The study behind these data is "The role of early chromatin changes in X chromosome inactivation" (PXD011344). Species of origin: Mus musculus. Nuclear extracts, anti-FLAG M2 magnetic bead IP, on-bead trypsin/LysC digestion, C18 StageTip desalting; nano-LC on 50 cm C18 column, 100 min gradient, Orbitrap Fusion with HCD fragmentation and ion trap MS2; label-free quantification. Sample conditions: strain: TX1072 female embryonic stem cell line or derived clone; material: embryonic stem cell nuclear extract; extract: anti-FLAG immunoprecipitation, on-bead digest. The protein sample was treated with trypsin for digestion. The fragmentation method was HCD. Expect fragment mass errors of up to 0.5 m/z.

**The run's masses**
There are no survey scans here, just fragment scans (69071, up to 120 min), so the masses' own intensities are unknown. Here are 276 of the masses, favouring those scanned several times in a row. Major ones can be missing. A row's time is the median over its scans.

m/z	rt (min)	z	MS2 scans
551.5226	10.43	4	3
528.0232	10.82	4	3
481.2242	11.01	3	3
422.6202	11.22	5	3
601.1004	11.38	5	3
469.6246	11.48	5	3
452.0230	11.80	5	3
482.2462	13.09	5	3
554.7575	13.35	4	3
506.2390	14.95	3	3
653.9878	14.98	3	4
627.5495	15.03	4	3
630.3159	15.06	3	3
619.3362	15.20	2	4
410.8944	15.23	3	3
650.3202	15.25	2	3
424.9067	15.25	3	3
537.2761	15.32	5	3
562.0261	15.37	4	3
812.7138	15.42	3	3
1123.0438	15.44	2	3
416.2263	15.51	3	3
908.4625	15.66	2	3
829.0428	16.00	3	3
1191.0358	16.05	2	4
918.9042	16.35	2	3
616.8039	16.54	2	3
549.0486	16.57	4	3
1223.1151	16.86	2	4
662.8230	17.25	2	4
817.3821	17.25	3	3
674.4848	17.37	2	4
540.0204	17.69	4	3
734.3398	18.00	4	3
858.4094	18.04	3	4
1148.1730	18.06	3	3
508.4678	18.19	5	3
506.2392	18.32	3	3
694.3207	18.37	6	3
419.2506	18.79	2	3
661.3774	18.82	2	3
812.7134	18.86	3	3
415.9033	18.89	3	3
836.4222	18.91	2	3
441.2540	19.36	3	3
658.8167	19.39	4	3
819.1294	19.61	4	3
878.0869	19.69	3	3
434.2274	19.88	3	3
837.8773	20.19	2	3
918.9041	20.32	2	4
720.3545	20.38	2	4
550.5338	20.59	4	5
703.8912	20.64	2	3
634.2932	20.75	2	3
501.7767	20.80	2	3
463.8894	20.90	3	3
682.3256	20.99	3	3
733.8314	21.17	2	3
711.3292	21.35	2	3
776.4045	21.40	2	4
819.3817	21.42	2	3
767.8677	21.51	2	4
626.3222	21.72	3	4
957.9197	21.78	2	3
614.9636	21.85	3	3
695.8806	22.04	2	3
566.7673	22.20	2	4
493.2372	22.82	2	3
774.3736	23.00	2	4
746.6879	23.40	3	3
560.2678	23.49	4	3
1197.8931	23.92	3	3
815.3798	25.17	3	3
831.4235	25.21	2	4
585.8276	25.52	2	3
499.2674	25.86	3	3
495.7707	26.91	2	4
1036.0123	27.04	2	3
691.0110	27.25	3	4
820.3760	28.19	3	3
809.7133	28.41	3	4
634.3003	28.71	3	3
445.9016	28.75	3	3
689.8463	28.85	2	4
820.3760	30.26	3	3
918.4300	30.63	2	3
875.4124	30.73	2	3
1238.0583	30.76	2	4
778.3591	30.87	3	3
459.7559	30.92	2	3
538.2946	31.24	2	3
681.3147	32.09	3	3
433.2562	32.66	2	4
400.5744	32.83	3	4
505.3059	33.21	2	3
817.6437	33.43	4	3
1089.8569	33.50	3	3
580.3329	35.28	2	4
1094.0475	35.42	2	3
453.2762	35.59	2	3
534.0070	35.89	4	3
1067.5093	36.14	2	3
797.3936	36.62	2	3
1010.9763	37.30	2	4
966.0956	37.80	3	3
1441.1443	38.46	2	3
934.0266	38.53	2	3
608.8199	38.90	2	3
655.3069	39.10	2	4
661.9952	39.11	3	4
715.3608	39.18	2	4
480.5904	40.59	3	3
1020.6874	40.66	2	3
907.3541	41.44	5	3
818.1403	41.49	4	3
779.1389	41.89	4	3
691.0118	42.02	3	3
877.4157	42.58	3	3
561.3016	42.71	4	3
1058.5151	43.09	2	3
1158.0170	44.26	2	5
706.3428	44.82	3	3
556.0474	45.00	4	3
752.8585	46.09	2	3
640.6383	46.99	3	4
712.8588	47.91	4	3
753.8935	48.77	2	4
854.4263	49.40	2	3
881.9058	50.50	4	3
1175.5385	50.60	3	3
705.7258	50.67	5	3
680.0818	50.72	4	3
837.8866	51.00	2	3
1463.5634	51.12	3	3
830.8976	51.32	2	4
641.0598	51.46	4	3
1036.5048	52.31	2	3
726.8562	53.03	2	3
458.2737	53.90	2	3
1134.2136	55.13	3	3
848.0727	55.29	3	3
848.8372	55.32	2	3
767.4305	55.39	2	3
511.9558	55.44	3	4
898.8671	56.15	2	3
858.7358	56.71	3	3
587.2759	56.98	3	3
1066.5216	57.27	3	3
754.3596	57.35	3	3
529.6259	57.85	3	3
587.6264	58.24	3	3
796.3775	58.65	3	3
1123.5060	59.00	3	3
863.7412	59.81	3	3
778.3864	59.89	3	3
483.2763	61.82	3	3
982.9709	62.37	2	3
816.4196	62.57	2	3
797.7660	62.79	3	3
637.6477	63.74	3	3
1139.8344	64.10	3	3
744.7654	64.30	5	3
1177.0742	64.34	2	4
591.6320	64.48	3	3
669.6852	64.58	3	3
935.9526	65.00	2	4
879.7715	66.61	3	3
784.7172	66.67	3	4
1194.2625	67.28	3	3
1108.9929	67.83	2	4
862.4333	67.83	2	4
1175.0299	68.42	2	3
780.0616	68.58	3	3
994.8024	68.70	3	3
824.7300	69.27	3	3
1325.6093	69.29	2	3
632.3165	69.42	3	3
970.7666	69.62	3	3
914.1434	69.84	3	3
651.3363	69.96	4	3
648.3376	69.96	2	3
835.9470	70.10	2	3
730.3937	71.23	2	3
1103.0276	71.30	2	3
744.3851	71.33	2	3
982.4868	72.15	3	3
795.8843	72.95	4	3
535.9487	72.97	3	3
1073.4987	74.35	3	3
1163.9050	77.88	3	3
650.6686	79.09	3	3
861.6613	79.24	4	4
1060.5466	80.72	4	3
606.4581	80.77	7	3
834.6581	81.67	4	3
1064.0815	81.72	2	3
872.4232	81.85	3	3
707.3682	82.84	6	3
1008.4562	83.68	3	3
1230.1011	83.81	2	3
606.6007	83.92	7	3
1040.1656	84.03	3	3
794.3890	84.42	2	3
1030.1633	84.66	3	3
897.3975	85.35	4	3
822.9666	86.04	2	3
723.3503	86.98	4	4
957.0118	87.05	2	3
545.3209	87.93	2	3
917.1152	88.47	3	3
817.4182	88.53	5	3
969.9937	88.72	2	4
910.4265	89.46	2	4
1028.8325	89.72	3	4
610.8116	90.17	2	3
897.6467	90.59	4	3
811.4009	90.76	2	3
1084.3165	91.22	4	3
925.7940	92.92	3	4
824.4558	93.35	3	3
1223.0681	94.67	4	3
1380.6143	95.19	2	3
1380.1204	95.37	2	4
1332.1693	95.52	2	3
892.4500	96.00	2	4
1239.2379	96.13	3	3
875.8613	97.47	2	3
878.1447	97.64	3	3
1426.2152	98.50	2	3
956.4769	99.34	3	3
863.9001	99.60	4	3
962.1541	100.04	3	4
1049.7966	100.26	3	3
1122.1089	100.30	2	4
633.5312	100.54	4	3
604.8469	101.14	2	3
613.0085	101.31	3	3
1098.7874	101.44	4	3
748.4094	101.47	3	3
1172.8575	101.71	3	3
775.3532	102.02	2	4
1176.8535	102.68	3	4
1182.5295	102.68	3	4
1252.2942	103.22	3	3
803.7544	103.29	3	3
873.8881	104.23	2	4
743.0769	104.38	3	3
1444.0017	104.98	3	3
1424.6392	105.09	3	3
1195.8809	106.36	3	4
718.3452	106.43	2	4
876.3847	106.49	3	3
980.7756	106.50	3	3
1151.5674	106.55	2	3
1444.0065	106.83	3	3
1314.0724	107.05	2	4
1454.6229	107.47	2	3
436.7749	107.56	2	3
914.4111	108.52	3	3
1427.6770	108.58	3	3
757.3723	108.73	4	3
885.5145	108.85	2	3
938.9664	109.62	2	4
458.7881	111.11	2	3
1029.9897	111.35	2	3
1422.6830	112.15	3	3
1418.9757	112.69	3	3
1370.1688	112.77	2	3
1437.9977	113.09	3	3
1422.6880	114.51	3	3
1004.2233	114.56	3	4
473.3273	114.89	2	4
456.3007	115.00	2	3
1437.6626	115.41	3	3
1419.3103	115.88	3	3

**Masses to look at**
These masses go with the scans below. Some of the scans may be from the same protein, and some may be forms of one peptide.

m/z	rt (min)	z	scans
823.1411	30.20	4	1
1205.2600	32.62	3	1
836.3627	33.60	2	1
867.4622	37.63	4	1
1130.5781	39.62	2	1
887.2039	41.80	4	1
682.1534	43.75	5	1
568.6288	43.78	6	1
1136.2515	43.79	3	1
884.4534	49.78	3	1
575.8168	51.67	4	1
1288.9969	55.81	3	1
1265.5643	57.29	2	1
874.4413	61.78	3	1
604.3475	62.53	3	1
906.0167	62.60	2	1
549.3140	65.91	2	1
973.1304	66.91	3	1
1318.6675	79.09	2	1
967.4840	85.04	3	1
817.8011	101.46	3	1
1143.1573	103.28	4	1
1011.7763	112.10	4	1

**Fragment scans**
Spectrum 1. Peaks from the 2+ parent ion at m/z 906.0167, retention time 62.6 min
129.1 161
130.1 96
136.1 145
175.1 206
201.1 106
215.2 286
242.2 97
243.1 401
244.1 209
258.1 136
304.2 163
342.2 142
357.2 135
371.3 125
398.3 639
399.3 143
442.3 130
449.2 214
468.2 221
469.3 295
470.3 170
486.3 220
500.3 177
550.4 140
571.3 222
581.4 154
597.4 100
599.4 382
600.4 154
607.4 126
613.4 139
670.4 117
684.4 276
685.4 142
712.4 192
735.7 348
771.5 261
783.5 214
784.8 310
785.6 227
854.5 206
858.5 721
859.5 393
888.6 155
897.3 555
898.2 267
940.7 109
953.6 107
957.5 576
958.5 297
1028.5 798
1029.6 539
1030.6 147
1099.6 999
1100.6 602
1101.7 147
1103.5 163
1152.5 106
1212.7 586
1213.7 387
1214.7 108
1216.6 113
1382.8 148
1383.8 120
Sequences that fit:
1. EIVSGLLAAVSSSKAPGPK 0.99
Protein: Protein ITPRID2 (Itprid2, Q922B9)
Assigned peaks: 129.1: y(1)-H2O; 215.2: a(2); 243.1: b(2); 342.2: b(3); 398.3: y(4); 399.3: y(4) 13C; 468.2: b(5)-H2O; 469.3: y(5); 486.3: b(5); 550.4: y(12)²⁺; 571.3: a(6); 581.4: b(6)-H2O; 597.4: y(6); 599.4: b(6); 600.4: b(6) 13C; 684.4: y(7); 685.4: y(7) 13C; 712.4: b(7); 735.7: y(16)²⁺; 771.5: y(8); 783.5: b(8); 784.8: b(17)²⁺ or y(17)²⁺; 854.5: b(9); 858.5: y(9); 859.5: y(9) 13C; 897.3: precursor-H2O²⁺; 953.6: b(10); 957.5: y(10); 958.5: y(10) 13C; 1028.5: y(11); 1029.6: y(11) 13C; 1099.6: y(12); 1100.6: y(12) 13C; 1212.7: y(13); 1213.7: y(13) 13C; 1214.7: b(13); 1382.8: y(15); 1383.8: y(15) 13C

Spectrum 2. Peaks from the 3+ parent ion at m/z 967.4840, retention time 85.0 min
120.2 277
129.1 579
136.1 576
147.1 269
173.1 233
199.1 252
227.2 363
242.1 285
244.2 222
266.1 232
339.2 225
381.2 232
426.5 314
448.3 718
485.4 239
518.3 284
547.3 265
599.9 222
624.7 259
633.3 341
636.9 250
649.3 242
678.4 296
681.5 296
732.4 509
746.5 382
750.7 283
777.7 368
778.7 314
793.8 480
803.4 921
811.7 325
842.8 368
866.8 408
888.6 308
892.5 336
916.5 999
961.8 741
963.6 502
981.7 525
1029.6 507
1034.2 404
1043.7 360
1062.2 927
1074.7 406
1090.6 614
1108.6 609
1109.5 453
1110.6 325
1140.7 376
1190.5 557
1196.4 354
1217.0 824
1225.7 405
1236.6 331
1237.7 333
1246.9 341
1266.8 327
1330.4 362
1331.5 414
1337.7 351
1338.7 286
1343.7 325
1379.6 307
Sequences that fit:
1. YSEAAELRSTASLLATQESDVMVGPFK 0.98
Protein: PALM2-AKAP2 fusion protein (Pakap, O54931)
Assigned peaks: 120.2: imm F; 129.1: y(1)-H2O; 136.1: imm Y; 147.1: y(1); 448.3: y(4); 547.3: y(5); 678.4: y(6); 681.5: b(13)-H2O²⁺; 777.7: y(7); 892.5: y(8); 1108.6: y(10) or b(10); 1190.5: y(22)²⁺; 1225.7: y(23)²⁺; 1236.6: y(11); 1266.8: b(12); 1337.7: y(12); 1338.7: y(12) 13C; 1379.6: b(13)

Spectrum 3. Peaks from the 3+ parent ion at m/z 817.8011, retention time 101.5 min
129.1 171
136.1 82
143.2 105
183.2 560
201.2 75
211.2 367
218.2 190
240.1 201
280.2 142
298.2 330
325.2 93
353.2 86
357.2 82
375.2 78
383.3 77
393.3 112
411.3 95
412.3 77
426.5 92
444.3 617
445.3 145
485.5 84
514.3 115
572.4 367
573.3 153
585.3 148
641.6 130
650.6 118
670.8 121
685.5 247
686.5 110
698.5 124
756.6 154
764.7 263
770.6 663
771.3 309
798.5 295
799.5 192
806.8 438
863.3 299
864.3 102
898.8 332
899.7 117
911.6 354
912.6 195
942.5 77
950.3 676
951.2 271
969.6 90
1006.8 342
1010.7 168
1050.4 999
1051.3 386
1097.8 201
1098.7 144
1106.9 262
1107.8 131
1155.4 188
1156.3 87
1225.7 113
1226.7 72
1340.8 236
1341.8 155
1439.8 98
Sequences that fit:
1. AAPLSLCALTAVDQSVLLLKPEAK 0.99
Protein: Pregnancy zone protein (Pzp, Q61838)
Assigned peaks: 129.1: y(1)-H2O; 143.2: b(2); 201.2: y(2)-NH3; 218.2: y(2); 240.1: b(3); 325.2: a(4); 353.2: b(4); 444.3: y(4); 445.3: y(4) 13C; 572.4: y(5); 573.3: y(5) 13C; 670.8: y(12)²⁺; 685.5: y(6); 686.5: y(6) 13C; 771.3: b(16)²⁺; 798.5: y(7); 799.5: y(7) 13C; 806.8: y(15)²⁺; 863.3: y(16)²⁺; 898.8: y(17)²⁺; 911.6: y(8); 912.6: y(8) 13C; 950.3: y(18)²⁺; 1006.8: y(19)²⁺; 1010.7: y(9); 1050.4: y(20)²⁺; 1097.8: y(10); 1098.7: y(10) 13C; 1106.9: y(21)²⁺; 1155.4: y(22)²⁺; 1225.7: y(11); 1226.7: b(13); 1340.8: y(12); 1341.8: y(12) 13C; 1439.8: y(13)

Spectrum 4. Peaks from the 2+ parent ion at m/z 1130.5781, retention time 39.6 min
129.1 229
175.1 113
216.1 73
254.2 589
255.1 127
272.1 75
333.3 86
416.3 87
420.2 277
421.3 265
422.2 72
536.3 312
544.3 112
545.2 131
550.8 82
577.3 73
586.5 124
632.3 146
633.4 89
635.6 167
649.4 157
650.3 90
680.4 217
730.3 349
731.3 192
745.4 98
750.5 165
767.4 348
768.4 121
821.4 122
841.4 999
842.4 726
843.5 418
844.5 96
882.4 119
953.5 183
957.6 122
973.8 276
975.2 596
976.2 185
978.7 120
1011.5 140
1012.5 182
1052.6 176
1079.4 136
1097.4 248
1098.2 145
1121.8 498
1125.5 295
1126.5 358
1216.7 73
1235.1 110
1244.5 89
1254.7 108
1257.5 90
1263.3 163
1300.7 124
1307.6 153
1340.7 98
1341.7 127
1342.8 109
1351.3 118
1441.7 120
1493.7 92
Sequences that fit:
1. IGSMSSVTSTKEVADSPPPLTR 0.90
Protein: Protein ITPRID2 (Itprid2, Q922B9)
Assigned peaks: 175.1: y(1); 545.2: b(6)-H2O; 680.4: y(6); 745.4: b(8)-H2O; 750.5: y(7)-NH3; 767.4: y(7); 768.4: y(7) 13C; 882.4: y(8); 953.5: y(9); 1052.6: y(10); 1079.4: b(11); 1121.8: precursor-H2O²⁺; 1307.6: b(13); 1493.7: b(15)

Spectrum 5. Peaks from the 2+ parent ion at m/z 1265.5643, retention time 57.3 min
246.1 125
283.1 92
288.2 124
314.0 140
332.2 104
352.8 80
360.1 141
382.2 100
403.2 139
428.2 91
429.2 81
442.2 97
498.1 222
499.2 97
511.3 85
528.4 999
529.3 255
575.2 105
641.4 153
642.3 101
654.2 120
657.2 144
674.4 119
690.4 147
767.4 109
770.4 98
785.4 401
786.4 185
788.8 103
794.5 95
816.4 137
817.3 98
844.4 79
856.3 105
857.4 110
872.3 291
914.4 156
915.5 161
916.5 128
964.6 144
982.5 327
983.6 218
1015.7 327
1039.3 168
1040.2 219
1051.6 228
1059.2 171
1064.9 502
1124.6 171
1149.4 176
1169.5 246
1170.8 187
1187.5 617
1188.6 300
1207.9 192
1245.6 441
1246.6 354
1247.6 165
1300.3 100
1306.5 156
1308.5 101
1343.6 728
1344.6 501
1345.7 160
Sequences that fit: unassigned

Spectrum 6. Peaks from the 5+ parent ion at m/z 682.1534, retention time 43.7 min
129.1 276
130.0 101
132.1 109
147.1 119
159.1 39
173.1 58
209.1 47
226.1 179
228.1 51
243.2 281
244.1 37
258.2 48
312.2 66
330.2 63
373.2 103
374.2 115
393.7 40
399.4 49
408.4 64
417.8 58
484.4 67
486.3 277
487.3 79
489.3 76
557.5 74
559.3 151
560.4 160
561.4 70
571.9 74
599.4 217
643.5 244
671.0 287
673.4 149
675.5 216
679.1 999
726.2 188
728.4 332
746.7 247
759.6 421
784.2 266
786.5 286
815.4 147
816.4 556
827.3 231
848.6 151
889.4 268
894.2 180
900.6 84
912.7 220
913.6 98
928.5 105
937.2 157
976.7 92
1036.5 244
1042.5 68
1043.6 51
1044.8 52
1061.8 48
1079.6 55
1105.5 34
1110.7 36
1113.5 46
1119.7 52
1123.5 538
Sequences that fit:
1. RSELLESLNKDAVKEEDSLHWQRPGDVQK 0.99
Protein: Pregnancy zone protein (Pzp, Q61838)
Assigned peaks: 129.1: a(1) or y(1)-H2O; 147.1: y(1); 159.1: imm W; 226.1: b(2)-H2O; 258.2: y(2)-NH3; 373.2: b(3); 374.2: y(3); 408.4: b(7)²⁺; 486.3: b(4); 487.3: b(4) 13C; 489.3: y(4); 557.5: y(9)²⁺; 599.4: b(5); 643.5: y(6); 726.2: y(12)²⁺; 728.4: b(6); 746.7: y(19)³⁺; 815.4: b(7); 827.3: y(21)³⁺; 894.2: y(23)³⁺; 900.6: a(8); 912.7: y(15)²⁺ or b(16)-H2O²⁺; 928.5: b(8); 937.2: y(24)³⁺; 976.7: y(16)²⁺; 1042.5: b(9); 1043.6: b(9) 13C; 1061.8: y(18)²⁺; 1113.5: y(9)

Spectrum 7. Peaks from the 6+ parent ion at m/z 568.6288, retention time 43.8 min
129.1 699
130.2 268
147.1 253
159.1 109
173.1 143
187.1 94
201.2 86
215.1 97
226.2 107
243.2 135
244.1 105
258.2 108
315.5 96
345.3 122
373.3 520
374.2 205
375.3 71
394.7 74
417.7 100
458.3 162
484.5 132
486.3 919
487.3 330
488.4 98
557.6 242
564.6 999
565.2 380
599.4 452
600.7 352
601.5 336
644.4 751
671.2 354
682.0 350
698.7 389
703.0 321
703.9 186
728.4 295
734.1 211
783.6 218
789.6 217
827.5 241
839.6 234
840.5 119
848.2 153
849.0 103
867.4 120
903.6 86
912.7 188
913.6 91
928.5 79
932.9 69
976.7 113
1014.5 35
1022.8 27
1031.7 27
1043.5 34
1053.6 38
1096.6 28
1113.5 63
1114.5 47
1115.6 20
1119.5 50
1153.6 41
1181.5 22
Same neutral mass as scan 6, in a different charge state and at about the same time. Shared peaks include that scan's b(5), b(6), b(8), y(1), y(3), y(9), y(9)²⁺ and y(16)²⁺.
Sequences that fit:
1. RSELLESLNKDAVKEEDSLHWQRPGDVQK 0.98
Protein: Pregnancy zone protein (Pzp, Q61838)
Assigned peaks: 129.1: a(1) or y(1)-H2O; 147.1: y(1); 159.1: imm W; 187.1: b(3)²⁺; 226.2: b(2)-H2O; 258.2: y(2)-NH3; 373.3: b(3); 374.2: y(3); 375.3: y(3) 13C; 458.3: a(4); 486.3: b(4); 487.3: b(4) 13C; 557.6: y(9)²⁺; 599.4: b(5); 682.0: b(18)³⁺; 728.4: b(6); 783.6: y(13)²⁺ or b(14)-H2O²⁺; 827.5: b(21)³⁺ or y(21)³⁺; 848.2: y(14)²⁺ or b(15)-H2O²⁺; 903.6: y(15)-H2O²⁺; 912.7: y(15)²⁺ or b(16)-H2O²⁺; 928.5: b(8); 976.7: y(16)²⁺; 1022.8: b(18)²⁺; 1096.6: y(9)-NH3; 1113.5: y(9); 1114.5: y(9) 13C; 1119.5: y(19)²⁺; 1153.6: b(10)-NH3

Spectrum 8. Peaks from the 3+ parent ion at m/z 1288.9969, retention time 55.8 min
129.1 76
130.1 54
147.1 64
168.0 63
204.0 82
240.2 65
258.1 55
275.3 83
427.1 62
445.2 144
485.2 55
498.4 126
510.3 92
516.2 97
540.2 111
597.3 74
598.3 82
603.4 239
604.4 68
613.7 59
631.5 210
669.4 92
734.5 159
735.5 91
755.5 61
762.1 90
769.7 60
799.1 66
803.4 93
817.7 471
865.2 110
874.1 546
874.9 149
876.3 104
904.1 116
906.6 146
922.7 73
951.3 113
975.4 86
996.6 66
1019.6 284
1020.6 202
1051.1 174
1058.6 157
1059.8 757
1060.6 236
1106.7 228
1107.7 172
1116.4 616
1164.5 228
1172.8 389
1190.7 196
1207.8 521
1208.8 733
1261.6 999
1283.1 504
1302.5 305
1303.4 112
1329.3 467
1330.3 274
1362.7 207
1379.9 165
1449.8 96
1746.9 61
Sequences that fit:
1. ILRDVHTALSTPGSGQLPGTNDLASTPGSGSSSVSAGLQK via the M+1 peak 0.90
Protein: Disabled homolog 2-interacting protein (Dab2ip, Q3UHC7)
Assigned peaks: 129.1: y(1)-H2O; 147.1: y(1); 258.1: y(2)-NH3; 275.3: y(2); 445.2: y(4); 498.4: b(4); 510.3: b(9)²⁺; 516.2: y(5); 597.3: b(5); 603.4: y(6); 631.5: y(14)²⁺; 734.5: b(6); 735.5: b(6) 13C; 817.7: b(16)²⁺ or y(18)²⁺; 865.2: b(17)-H2O²⁺; 874.1: b(17)²⁺; 906.6: b(8); 922.7: b(18)²⁺; 951.3: b(19)²⁺; 1019.6: b(9); 1058.6: b(21)²⁺; 1059.8: y(23)²⁺; 1106.7: b(10); 1116.4: y(24)²⁺ or b(22)²⁺; 1164.5: y(13); 1172.8: b(23)²⁺; 1190.7: b(11)-NH3; 1208.8: y(26)²⁺; 1261.6: y(14); 1283.1: precursor-H2O³⁺; 1302.5: b(26)²⁺; 1329.3: y(29)²⁺; 1362.7: y(15); 1379.9: y(30)²⁺; 1449.8: y(16); 1746.9: b(17)

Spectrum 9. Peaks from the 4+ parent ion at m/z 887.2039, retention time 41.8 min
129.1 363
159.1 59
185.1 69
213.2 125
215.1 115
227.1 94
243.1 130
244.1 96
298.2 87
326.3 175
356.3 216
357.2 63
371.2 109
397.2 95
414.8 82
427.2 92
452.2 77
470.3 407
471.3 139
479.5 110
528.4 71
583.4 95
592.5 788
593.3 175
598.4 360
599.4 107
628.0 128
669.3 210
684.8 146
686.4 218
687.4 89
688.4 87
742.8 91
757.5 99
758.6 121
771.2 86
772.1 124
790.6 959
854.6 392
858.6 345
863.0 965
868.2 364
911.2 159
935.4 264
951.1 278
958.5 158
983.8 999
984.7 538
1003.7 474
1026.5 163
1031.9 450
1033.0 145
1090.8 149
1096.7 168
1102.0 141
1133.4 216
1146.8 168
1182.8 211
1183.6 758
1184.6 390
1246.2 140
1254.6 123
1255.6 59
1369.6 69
Sequences that fit:
1. IEKVKPPPS(ph)PTTEGPSLQPDLAPEEAAGTQRPK 0.85
2. IEKVKPPPSPT(ph)TEGPSLQPDLAPEEAAGTQRPK 0.05
Positional isomers that this scan does not fully resolve.
Protein: PALM2-AKAP2 fusion protein (Pakap, O54931)
Assigned peaks under the best match: 129.1: y(1)-H2O; 215.1: a(2); 227.1: y(2)-NH3; 243.1: b(2); 371.2: b(3); 397.2: b(7)²⁺; 414.8: y(8)²⁺; 452.2: b(4)-H2O; 470.3: b(4); 471.3: b(4) 13C; 479.5: y(9)²⁺; 592.5: y(11)²⁺; 598.4: b(5); 599.4: b(5) 13C; 628.0: b(11)²⁺ or y(12)²⁺; 686.4: y(6); 687.4: y(6) 13C; 742.8: b(13)²⁺; 757.5: y(7); 771.2: b(15)-H3PO4²⁺ or b(14)²⁺; 790.6: y(15)²⁺; 854.6: y(16)²⁺; 863.0: precursor-H3PO4⁴⁺; 911.2: y(17)²⁺ or b(17)-H2O²⁺; 935.4: b(18)-H3PO4²⁺; 958.5: b(9)-H3PO4; 1026.5: y(29)³⁺; 1031.9: y(20)²⁺; 1102.0: y(31)³⁺ or b(31)³⁺; 1133.4: b(22)-H3PO4²⁺; 1146.8: y(22)²⁺ or b(21)²⁺; 1183.6: y(11); 1184.6: y(11) 13C; 1254.6: y(12) or b(11); 1369.6: y(26)-NH3²⁺

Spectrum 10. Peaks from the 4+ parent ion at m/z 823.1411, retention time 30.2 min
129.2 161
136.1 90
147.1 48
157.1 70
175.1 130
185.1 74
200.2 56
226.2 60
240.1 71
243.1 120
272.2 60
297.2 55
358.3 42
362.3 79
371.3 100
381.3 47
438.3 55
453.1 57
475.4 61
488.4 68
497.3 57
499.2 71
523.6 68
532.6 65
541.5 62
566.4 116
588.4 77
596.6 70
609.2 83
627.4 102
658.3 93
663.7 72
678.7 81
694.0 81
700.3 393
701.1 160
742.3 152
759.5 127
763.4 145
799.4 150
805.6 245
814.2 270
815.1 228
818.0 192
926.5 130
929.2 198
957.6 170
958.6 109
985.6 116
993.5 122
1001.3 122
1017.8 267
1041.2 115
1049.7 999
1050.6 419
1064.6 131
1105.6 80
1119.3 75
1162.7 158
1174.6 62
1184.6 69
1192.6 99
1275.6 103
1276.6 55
Sequences that fit:
1. EKGPSQPPTAAQPSGPVNM(ox)EETRPEGGYFSK 0.99
Protein: PALM2-AKAP2 fusion protein (Pakap, O54931)
Assigned peaks: 129.2: y(1)-H2O; 136.1: imm Y; 147.1: y(1); 240.1: b(2)-H2O; 297.2: b(3)-H2O; 381.3: y(3); 497.3: b(10)²⁺; 499.2: b(5); 609.2: b(6)-H2O; 627.4: b(6); 658.3: y(6); 700.3: y(19)³⁺ or y(12)²⁺; 929.2: y(16)²⁺; 957.6: y(17)²⁺; 993.5: b(10); 1001.3: y(18)²⁺; 1049.7: y(19)²⁺; 1064.6: b(11); 1174.6: b(12)-H2O; 1184.6: y(22)²⁺; 1192.6: b(12)

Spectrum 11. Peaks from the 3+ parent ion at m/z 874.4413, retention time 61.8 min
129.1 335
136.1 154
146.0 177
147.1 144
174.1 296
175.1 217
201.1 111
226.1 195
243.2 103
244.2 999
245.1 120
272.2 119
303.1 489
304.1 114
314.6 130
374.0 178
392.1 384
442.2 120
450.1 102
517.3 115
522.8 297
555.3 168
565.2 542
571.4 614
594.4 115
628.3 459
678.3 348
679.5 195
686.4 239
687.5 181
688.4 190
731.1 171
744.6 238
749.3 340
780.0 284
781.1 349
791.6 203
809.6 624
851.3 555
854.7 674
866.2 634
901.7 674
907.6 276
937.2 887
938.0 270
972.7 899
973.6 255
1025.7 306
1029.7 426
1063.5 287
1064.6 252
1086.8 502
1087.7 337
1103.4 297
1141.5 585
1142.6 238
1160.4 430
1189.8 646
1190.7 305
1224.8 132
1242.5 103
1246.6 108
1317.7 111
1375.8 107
Sequences that fit:
1. (ac)-MEFDLAAALGPGSKKPEGAGHVGDPK 0.99
Protein: RIKEN cDNA 2200002D01 gene (2200002D01Rik, Q9D809)
Assigned peaks: 129.1: y(1)-H2O; 146.0: a(1); 147.1: y(1); 174.1: b(1); 244.2: y(2); 303.1: b(2); 450.1: b(3); 565.2: b(4); 678.3: b(5); 686.4: y(22)³⁺; 749.3: b(6); 780.0: b(15)²⁺; 781.1: y(16)²⁺; 809.6: y(17)²⁺; 866.2: y(18)²⁺; 901.7: y(19)²⁺; 937.2: y(20)²⁺; 972.7: y(21)²⁺; 1063.5: y(11); 1086.8: y(23)²⁺; 1103.4: b(22)²⁺; 1160.4: y(24)²⁺; 1189.8: b(24)²⁺; 1224.8: y(25)²⁺

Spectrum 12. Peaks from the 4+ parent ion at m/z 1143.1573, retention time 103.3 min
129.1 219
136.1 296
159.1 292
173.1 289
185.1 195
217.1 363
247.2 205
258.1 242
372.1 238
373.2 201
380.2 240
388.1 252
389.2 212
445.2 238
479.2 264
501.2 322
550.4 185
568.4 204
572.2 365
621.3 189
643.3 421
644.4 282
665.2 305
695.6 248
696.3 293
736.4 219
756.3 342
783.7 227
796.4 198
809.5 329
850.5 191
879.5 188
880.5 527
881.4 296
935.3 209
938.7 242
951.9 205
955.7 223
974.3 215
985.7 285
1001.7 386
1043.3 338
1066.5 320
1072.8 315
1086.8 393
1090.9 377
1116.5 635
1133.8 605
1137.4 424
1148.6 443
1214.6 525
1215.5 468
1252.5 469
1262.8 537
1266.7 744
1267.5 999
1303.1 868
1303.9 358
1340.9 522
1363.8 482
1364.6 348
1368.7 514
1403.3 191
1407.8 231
Sequences that fit: unassigned

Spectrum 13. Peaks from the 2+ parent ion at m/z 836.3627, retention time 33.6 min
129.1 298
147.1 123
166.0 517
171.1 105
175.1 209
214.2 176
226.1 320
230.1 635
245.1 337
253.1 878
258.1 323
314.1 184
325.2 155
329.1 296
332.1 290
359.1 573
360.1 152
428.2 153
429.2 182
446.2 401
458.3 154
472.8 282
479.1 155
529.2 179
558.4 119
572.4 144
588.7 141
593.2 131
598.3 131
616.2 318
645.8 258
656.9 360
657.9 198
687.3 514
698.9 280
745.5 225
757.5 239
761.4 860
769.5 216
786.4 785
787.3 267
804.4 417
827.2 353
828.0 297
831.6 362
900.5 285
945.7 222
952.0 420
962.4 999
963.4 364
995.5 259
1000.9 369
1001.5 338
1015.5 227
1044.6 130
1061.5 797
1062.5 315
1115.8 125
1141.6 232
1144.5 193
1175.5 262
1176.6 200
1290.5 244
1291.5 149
Sequences that fit:
1. SSTPKGDMSAVNDESF 0.99
Protein: RING1 and YY1-binding protein (Rybp, Q8CCI5)
Assigned peaks: 147.1: a(2); 166.0: y(1); 175.1: b(2); 253.1: y(2); 258.1: b(3)-H2O; 446.2: b(9)²⁺; 479.1: y(4)-H2O; 593.2: y(5)-H2O; 645.8: b(13)²⁺; 698.9: y(13)²⁺; 804.4: b(8); 827.2: precursor-H2O²⁺; 962.4: b(10); 963.4: b(10) 13C; 1061.5: b(11); 1062.5: b(11) 13C; 1175.5: b(12); 1176.6: b(12) 13C; 1290.5: b(13); 1291.5: b(13) 13C

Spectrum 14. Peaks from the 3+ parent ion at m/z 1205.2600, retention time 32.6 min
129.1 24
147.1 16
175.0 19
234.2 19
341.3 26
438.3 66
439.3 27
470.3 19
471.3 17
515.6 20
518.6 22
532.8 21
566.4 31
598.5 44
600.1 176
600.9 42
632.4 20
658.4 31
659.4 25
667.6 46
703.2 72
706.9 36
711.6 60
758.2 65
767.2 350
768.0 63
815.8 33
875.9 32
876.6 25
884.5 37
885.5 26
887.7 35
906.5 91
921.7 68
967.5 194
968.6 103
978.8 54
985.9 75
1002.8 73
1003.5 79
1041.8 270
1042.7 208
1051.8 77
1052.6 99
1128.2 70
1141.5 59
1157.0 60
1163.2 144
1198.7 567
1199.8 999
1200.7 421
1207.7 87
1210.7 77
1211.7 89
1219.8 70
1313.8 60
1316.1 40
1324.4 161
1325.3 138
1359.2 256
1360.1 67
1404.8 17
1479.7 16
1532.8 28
Sequences that fit:
1. ALREKGPSQPPTAAQPSGPVNMEETRPEGGYFSK 0.99
Protein: PALM2-AKAP2 fusion protein (Pakap, O54931)
Assigned peaks: 129.1: y(1)-H2O; 147.1: y(1); 234.2: y(2); 341.3: b(3); 470.3: b(4); 532.8: b(10)²⁺; 598.5: b(5); 658.4: y(6); 667.6: b(13)²⁺; 767.2: b(15)²⁺; 884.5: y(8); 885.5: y(8) 13C; 887.7: b(18)²⁺; 967.5: b(9); 968.6: b(9) 13C; 1041.8: y(19)²⁺; 1141.5: y(10); 1324.4: y(25)²⁺; 1404.8: b(14); 1532.8: b(15)

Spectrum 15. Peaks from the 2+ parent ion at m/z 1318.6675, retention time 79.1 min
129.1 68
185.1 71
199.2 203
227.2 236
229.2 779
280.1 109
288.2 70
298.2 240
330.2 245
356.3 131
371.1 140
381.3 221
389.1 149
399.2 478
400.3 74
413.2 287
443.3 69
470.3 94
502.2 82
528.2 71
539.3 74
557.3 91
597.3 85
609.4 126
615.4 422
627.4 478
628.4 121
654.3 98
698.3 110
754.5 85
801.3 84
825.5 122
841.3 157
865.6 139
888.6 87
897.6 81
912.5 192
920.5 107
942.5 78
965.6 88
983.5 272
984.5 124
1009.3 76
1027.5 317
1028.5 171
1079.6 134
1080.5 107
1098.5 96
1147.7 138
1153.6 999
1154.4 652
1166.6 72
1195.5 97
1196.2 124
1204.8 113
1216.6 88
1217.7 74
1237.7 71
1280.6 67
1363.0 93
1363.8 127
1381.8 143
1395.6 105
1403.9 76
Sequences that fit:
1. LLESGDPEADPASEKLQASAPSLTPI 0.99
Protein: Gap junction beta-3 protein (Gjb3, P28231)
Assigned peaks: 199.2: a(2); 227.2: b(2); 229.2: y(2); 330.2: y(3); 356.3: b(3); 597.3: b(6)-H2O; 609.4: y(6)-H2O; 615.4: b(6); 627.4: y(6); 628.4: y(6) 13C; 698.3: y(7); 841.3: b(8); 912.5: b(9); 984.5: y(10); 1009.3: b(10)-H2O; 1027.5: b(10); 1028.5: b(10) 13C; 1079.6: y(11)-H2O; 1195.5: b(12); 1204.8: b(24)²⁺

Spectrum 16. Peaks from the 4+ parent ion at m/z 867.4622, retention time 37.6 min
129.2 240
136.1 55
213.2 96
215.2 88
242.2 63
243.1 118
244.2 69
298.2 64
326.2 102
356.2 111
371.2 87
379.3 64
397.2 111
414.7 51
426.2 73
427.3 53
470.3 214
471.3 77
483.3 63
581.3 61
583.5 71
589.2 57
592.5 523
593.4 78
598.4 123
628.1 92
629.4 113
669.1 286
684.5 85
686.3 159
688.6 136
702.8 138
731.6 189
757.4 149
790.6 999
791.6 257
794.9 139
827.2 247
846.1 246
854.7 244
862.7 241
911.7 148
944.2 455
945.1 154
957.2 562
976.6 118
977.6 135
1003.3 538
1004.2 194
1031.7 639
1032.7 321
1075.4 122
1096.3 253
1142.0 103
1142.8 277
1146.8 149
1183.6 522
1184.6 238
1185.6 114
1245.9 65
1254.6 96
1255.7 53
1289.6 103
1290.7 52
Sequences that fit:
1. IEKVKPPPSPTTEGPSLQPDLAPEEAAGTQRPK via the M+1 peak 0.90
Protein: PALM2-AKAP2 fusion protein (Pakap, O54931)
Assigned peaks: 129.2: y(1)-H2O; 215.2: a(2); 243.1: b(2); 371.2: b(3); 379.3: y(7)²⁺; 414.7: y(8)²⁺; 470.3: b(4); 471.3: b(4) 13C; 592.5: y(11)²⁺; 598.4: b(5); 628.1: y(12)²⁺; 629.4: y(5); 669.1: y(19)³⁺; 684.5: y(13)²⁺; 686.3: y(6); 702.8: b(13)²⁺; 731.6: b(14)²⁺; 757.4: y(7); 790.6: y(15)²⁺; 854.7: y(16)²⁺; 862.7: precursor-H2O⁴⁺; 944.2: b(18)²⁺; 957.2: y(28)³⁺; 976.6: b(9); 1003.3: y(19)²⁺; 1031.7: y(20)²⁺; 1075.4: y(31)³⁺ or b(31)³⁺; 1096.3: y(21)²⁺; 1142.0: b(22)²⁺; 1146.8: y(22)²⁺; 1183.6: y(11); 1184.6: y(11) 13C; 1245.9: y(24)²⁺; 1254.6: y(12); 1255.7: y(12) 13C; 1289.6: y(25)²⁺

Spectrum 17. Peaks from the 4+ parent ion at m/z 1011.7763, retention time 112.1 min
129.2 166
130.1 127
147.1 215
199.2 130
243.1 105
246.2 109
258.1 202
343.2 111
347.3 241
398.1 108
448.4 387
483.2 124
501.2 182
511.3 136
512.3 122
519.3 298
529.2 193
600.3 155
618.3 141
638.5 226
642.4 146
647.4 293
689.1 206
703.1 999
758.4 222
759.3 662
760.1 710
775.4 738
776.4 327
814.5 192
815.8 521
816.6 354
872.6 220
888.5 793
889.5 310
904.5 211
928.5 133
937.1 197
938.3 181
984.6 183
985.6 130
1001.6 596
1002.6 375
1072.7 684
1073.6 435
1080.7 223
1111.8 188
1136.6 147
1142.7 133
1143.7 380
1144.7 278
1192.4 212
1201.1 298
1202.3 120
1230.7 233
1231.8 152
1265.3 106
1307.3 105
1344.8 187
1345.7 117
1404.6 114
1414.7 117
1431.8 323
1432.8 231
Sequences that fit:
1. TGVACSVSQAQKDELILEGNDIELVSNSAALIQQATTVK 0.99
Protein: Large ribosomal subunit protein uL6 (Rpl9, P51410)
Assigned peaks: 129.2: y(1)-H2O; 147.1: y(1); 246.2: y(2); 258.1: b(3); 347.3: y(3); 448.4: y(4); 519.3: y(5); 600.3: b(7)-H2O; 618.3: b(7); 638.5: b(13)²⁺; 647.4: y(6); 703.1: b(14)²⁺; 758.4: y(7)-NH3; 759.3: b(15)²⁺; 775.4: y(7); 776.4: y(7) 13C; 815.8: b(16)²⁺; 872.6: b(17)²⁺; 888.5: y(8); 889.5: y(8) 13C; 904.5: b(10); 937.1: b(18)²⁺; 984.6: y(9)-NH3; 985.6: y(9)-NH3 13C; 1001.6: y(9); 1002.6: y(9) 13C; 1072.7: y(10); 1073.6: y(10) 13C; 1136.6: b(22)²⁺; 1143.7: y(11); 1144.7: y(11) 13C; 1201.1: b(23)²⁺; 1230.7: y(12); 1231.8: y(12) 13C; 1307.3: b(25)²⁺; 1344.8: y(13); 1345.7: y(13) 13C; 1404.6: b(14); 1414.7: y(14)-NH3; 1431.8: y(14); 1432.8: y(14) 13C

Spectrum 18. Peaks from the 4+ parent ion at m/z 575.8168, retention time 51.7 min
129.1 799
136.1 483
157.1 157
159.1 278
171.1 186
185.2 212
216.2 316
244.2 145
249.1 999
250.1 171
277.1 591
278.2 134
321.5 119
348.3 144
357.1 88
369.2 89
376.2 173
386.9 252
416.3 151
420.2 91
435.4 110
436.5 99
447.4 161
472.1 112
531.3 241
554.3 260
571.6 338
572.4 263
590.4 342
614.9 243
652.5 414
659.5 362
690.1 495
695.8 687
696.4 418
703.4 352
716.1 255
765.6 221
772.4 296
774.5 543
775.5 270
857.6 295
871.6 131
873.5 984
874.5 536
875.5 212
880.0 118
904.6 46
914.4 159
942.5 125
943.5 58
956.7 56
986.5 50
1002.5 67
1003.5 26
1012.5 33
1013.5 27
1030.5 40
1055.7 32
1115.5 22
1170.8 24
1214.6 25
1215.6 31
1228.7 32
Sequences that fit:
1. SKEELSQAEKDLAVLQDKLR 0.99
Protein: Disabled homolog 2-interacting protein (Dab2ip, Q3UHC7)
Assigned peaks: 157.1: y(1)-H2O; 216.2: b(2); 386.9: y(6)²⁺; 416.3: y(3); 472.1: y(8)²⁺; 531.3: y(4); 571.6: precursor-H2O⁴⁺; 572.4: y(15)³⁺; 659.5: y(5); 695.8: y(18)³⁺; 772.4: y(6); 857.6: y(15)²⁺; 871.6: y(7); 873.5: b(8); 874.5: b(8) 13C; 914.4: y(16)²⁺; 942.5: y(8); 943.5: y(8) 13C; 1002.5: b(9); 1003.5: b(9) 13C; 1055.7: y(9); 1170.8: y(10); 1228.7: b(11)-NH3

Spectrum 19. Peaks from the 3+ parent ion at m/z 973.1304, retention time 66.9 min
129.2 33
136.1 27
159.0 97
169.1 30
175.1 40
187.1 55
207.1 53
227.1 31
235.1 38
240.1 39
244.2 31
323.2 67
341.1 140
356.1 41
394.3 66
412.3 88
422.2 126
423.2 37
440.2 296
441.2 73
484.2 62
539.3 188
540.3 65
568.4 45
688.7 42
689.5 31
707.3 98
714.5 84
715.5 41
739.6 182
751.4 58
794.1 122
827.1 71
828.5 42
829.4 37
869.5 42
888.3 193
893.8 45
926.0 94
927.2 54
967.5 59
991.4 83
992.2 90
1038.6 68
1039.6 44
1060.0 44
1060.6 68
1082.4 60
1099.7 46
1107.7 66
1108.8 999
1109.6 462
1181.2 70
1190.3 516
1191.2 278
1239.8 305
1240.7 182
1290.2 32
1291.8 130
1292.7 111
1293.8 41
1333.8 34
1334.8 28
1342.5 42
Sequences that fit:
1. (pyro)-QQTVVYPHMTEEDRYEVDQLQGLR 0.99
Protein: Protein ITPRID2 (Itprid2, Q922B9)
Assigned peaks: 136.1: imm Y; 175.1: y(1); 240.1: b(2); 323.2: b(3)-H2O; 341.1: b(3); 412.3: a(4); 422.2: b(4)-H2O; 440.2: b(4); 441.2: b(4) 13C; 539.3: b(5); 540.3: b(5) 13C; 568.4: y(5)-H2O; 707.3: y(17)³⁺; 714.5: y(6); 715.5: y(6) 13C; 739.6: y(18)³⁺; 794.1: y(19)³⁺; 926.0: y(15)²⁺; 991.4: y(16)²⁺; 1060.0: y(17)²⁺; 1108.8: y(18)²⁺; 1190.3: y(19)²⁺; 1239.8: y(20)²⁺

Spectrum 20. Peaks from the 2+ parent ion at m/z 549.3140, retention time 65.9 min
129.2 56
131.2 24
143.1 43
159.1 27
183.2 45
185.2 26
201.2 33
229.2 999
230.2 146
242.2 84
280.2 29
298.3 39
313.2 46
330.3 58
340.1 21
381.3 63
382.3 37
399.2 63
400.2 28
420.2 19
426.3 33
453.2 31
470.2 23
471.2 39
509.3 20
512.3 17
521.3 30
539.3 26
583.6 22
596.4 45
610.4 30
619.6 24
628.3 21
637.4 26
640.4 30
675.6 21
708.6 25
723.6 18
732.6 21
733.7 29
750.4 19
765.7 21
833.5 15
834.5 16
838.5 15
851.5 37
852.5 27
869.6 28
Sequences that fit:
1. LQASAPSLTPI 0.99
Protein: Gap junction beta-3 protein (Gjb3, P28231)
Assigned peaks: 229.2: y(2); 242.2: b(2); 313.2: b(3); 330.3: y(3); 400.2: b(4); 453.2: b(5)-H2O; 471.2: b(5); 512.3: y(5)-H2O; 637.4: b(7)-H2O; 750.4: b(8)-H2O; 838.5: y(9)-H2O; 851.5: b(9)-H2O; 869.6: b(9)

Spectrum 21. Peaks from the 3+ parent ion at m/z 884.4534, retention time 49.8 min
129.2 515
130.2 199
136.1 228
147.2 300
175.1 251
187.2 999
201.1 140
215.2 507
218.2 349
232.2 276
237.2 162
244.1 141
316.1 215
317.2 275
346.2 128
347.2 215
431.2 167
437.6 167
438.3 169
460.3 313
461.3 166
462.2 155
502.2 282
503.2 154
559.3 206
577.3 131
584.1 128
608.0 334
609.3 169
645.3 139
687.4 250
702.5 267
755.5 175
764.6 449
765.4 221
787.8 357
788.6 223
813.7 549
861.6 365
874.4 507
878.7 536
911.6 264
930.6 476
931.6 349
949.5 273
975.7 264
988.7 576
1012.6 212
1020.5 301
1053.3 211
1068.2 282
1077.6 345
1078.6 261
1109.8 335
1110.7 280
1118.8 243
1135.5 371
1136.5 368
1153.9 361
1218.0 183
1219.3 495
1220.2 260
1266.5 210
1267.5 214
Sequences that fit:
1. TIMSDKFVTTPSEHFVEGQTVVAK 0.99
Protein: Protein RRP5 homolog (Pdcd11, Q6NS46)
Assigned peaks: 129.2: y(1)-H2O; 147.2: y(1); 187.2: a(2); 201.1: y(2)-NH3; 215.2: b(2); 218.2: y(2); 317.2: y(3); 346.2: b(3); 608.0: b(16)³⁺ or y(11)²⁺; 645.3: y(6); 702.5: y(7); 755.5: y(14)-H2O²⁺; 764.6: y(14)²⁺; 787.8: b(14)²⁺; 861.6: b(15)²⁺; 878.7: precursor-H2O³⁺; 930.6: y(9); 931.6: y(9) 13C; 975.7: b(17)²⁺; 988.7: y(18)²⁺; 1068.2: b(19)²⁺; 1077.6: y(10); 1078.6: y(10) 13C; 1109.8: y(20)²⁺ or b(20)-H2O²⁺; 1118.8: b(20)²⁺; 1153.9: y(21)²⁺; 1218.0: b(22)²⁺; 1219.3: y(22)²⁺

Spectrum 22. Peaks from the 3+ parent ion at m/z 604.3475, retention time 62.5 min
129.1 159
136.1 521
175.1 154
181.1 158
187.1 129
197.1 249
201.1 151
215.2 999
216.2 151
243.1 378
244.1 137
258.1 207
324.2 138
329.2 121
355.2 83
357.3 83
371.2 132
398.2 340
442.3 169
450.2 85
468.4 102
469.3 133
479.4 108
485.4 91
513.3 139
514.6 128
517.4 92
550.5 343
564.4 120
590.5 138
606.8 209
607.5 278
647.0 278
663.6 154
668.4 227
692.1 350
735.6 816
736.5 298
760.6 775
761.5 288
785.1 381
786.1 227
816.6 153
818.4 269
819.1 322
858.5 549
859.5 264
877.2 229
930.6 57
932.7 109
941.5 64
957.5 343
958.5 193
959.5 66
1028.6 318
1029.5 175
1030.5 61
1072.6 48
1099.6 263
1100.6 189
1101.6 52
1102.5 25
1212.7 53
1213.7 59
The same neutral mass as scan 1, at another charge and at about the same time. Recurring here: scan 1's y(5), y(9), y(10), y(11), y(12), y(12)²⁺, y(13) and y(16)²⁺.
Sequences that fit:
1. EIVSGLLAAVSSSKAPGPK 0.99
Protein: Protein ITPRID2 (Itprid2, Q922B9)
Assigned peaks: 129.1: y(1)-H2O; 215.2: a(2); 243.1: b(2); 244.1: y(2); 324.2: b(3)-H2O; 398.2: y(4); 468.4: b(10)-H2O²⁺ or b(5)-H2O; 469.3: y(5); 479.4: y(10)²⁺; 550.5: y(12)²⁺; 564.4: b(12)²⁺; 606.8: y(13)²⁺; 663.6: y(14)²⁺; 692.1: y(15)²⁺; 735.6: y(16)²⁺; 785.1: y(17)²⁺; 858.5: y(9); 859.5: y(9) 13C; 957.5: y(10); 958.5: y(10) 13C; 1028.6: y(11); 1029.5: y(11) 13C; 1099.6: y(12); 1100.6: y(12) 13C; 1212.7: y(13)

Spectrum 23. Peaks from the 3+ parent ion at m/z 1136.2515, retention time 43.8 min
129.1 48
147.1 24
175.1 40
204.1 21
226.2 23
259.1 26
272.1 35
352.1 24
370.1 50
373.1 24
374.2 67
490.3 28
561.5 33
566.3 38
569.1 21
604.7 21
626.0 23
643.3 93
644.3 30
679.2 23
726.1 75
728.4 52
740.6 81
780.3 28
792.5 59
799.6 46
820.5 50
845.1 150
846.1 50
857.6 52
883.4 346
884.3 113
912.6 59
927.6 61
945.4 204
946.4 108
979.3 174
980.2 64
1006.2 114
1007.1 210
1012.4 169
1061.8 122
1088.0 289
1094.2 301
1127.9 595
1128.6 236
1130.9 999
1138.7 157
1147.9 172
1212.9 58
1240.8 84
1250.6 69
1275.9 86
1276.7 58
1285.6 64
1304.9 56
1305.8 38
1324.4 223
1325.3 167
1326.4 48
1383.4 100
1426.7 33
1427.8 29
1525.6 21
The same neutral mass as scan 6, at another charge and at about the same time. The peaks in common include scan 6's b(3), b(6), y(1), y(3), y(6), y(12)²⁺ and y(18)²⁺.
Sequences that fit:
1. RSELLESLNKDAVKEEDSLHWQRPGDVQK 0.90
Protein: Pregnancy zone protein (Pzp, Q61838)
Assigned peaks: 147.1: y(1); 226.2: b(2)-H2O; 373.1: b(3); 374.2: y(3); 626.0: y(10)²⁺; 643.3: y(6); 644.3: y(6) 13C; 726.1: y(12)²⁺; 728.4: b(6); 740.6: y(19)-H2O³⁺; 792.5: b(14)²⁺; 799.6: y(7); 927.6: y(8); 979.3: b(17)²⁺; 1012.4: y(26)³⁺; 1061.8: y(18)²⁺; 1088.0: b(28)³⁺; 1138.7: b(20)-H2O²⁺; 1147.9: b(20)²⁺; 1240.8: b(21)²⁺; 1250.6: y(10); 1285.6: b(11); 1304.9: b(22)²⁺

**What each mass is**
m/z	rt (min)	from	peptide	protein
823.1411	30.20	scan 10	EKGPSQPPTAAQPSGPVNM(ox)EETRPEGGYFSK	Pakap
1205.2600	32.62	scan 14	ALREKGPSQPPTAAQPSGPVNMEETRPEGGYFSK	Pakap
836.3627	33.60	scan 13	SSTPKGDMSAVNDESF	Rybp
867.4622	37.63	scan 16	IEKVKPPPSPTTEGPSLQPDLAPEEAAGTQRPK via the M+1 peak	Pakap
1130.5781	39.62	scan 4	IGSMSSVTSTKEVADSPPPLTR	Itprid2
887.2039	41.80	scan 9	IEKVKPPPS(ph)PTTEGPSLQPDLAPEEAAGTQRPK (site uncertain)	Pakap
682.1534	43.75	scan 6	RSELLESLNKDAVKEEDSLHWQRPGDVQK	Pzp
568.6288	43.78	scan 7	RSELLESLNKDAVKEEDSLHWQRPGDVQK	Pzp
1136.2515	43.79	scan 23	RSELLESLNKDAVKEEDSLHWQRPGDVQK	Pzp
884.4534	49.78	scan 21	TIMSDKFVTTPSEHFVEGQTVVAK	Pdcd11
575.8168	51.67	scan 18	SKEELSQAEKDLAVLQDKLR	Dab2ip
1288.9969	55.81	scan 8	ILRDVHTALSTPGSGQLPGTNDLASTPGSGSSSVSAGLQK via the M+1 peak	Dab2ip
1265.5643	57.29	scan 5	unknown	-
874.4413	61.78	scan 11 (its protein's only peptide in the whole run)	(ac)-MEFDLAAALGPGSKKPEGAGHVGDPK	RIKEN cDNA 2200002D01 gene (Q9D809) (rests on one peptide)
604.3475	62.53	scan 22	EIVSGLLAAVSSSKAPGPK	Itprid2
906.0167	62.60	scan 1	EIVSGLLAAVSSSKAPGPK	Itprid2
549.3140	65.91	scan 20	LQASAPSLTPI	Gjb3
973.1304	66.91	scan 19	(pyro)-QQTVVYPHMTEEDRYEVDQLQGLR	Itprid2
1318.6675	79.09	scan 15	LLESGDPEADPASEKLQASAPSLTPI	Gjb3
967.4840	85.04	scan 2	YSEAAELRSTASLLATQESDVMVGPFK	Pakap
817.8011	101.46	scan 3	AAPLSLCALTAVDQSVLLLKPEAK	Pzp
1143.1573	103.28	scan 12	unknown	-
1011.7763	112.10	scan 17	TGVACSVSQAQKDELILEGNDIELVSNSAALIQQATTVK	Rpl9

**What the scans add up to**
- Scans 1, 4, 19 and 22: 3 peptides of Protein ITPRID2 (Itprid2, Q922B9). These scans cover residues 266-287, 981-1004 and 1230-1248 of its 1252 residues.
- Scans 2, 9, 10, 14 and 16: 4 peptides of PALM2-AKAP2 fusion protein (Pakap, O54931). These scans cover residues 866-926 and 987-1019 of its 1089 residues.
- Scans 3, 6, 7 and 23: 2 peptides of Pregnancy zone protein (Pzp, Q61838). These scans cover residues 588-611 and 1175-1203 of its 1495 residues.
- Scans 8 and 18: 2 peptides of Disabled homolog 2-interacting protein (Dab2ip, Q3UHC7). These scans cover residues 645-684 and 1031-1050 of its 1189 residues.
- Scans 15 and 20: 2 peptides of Gap junction beta-3 protein (Gjb3, P28231). These scans cover residues 245-270 of its 270 residues.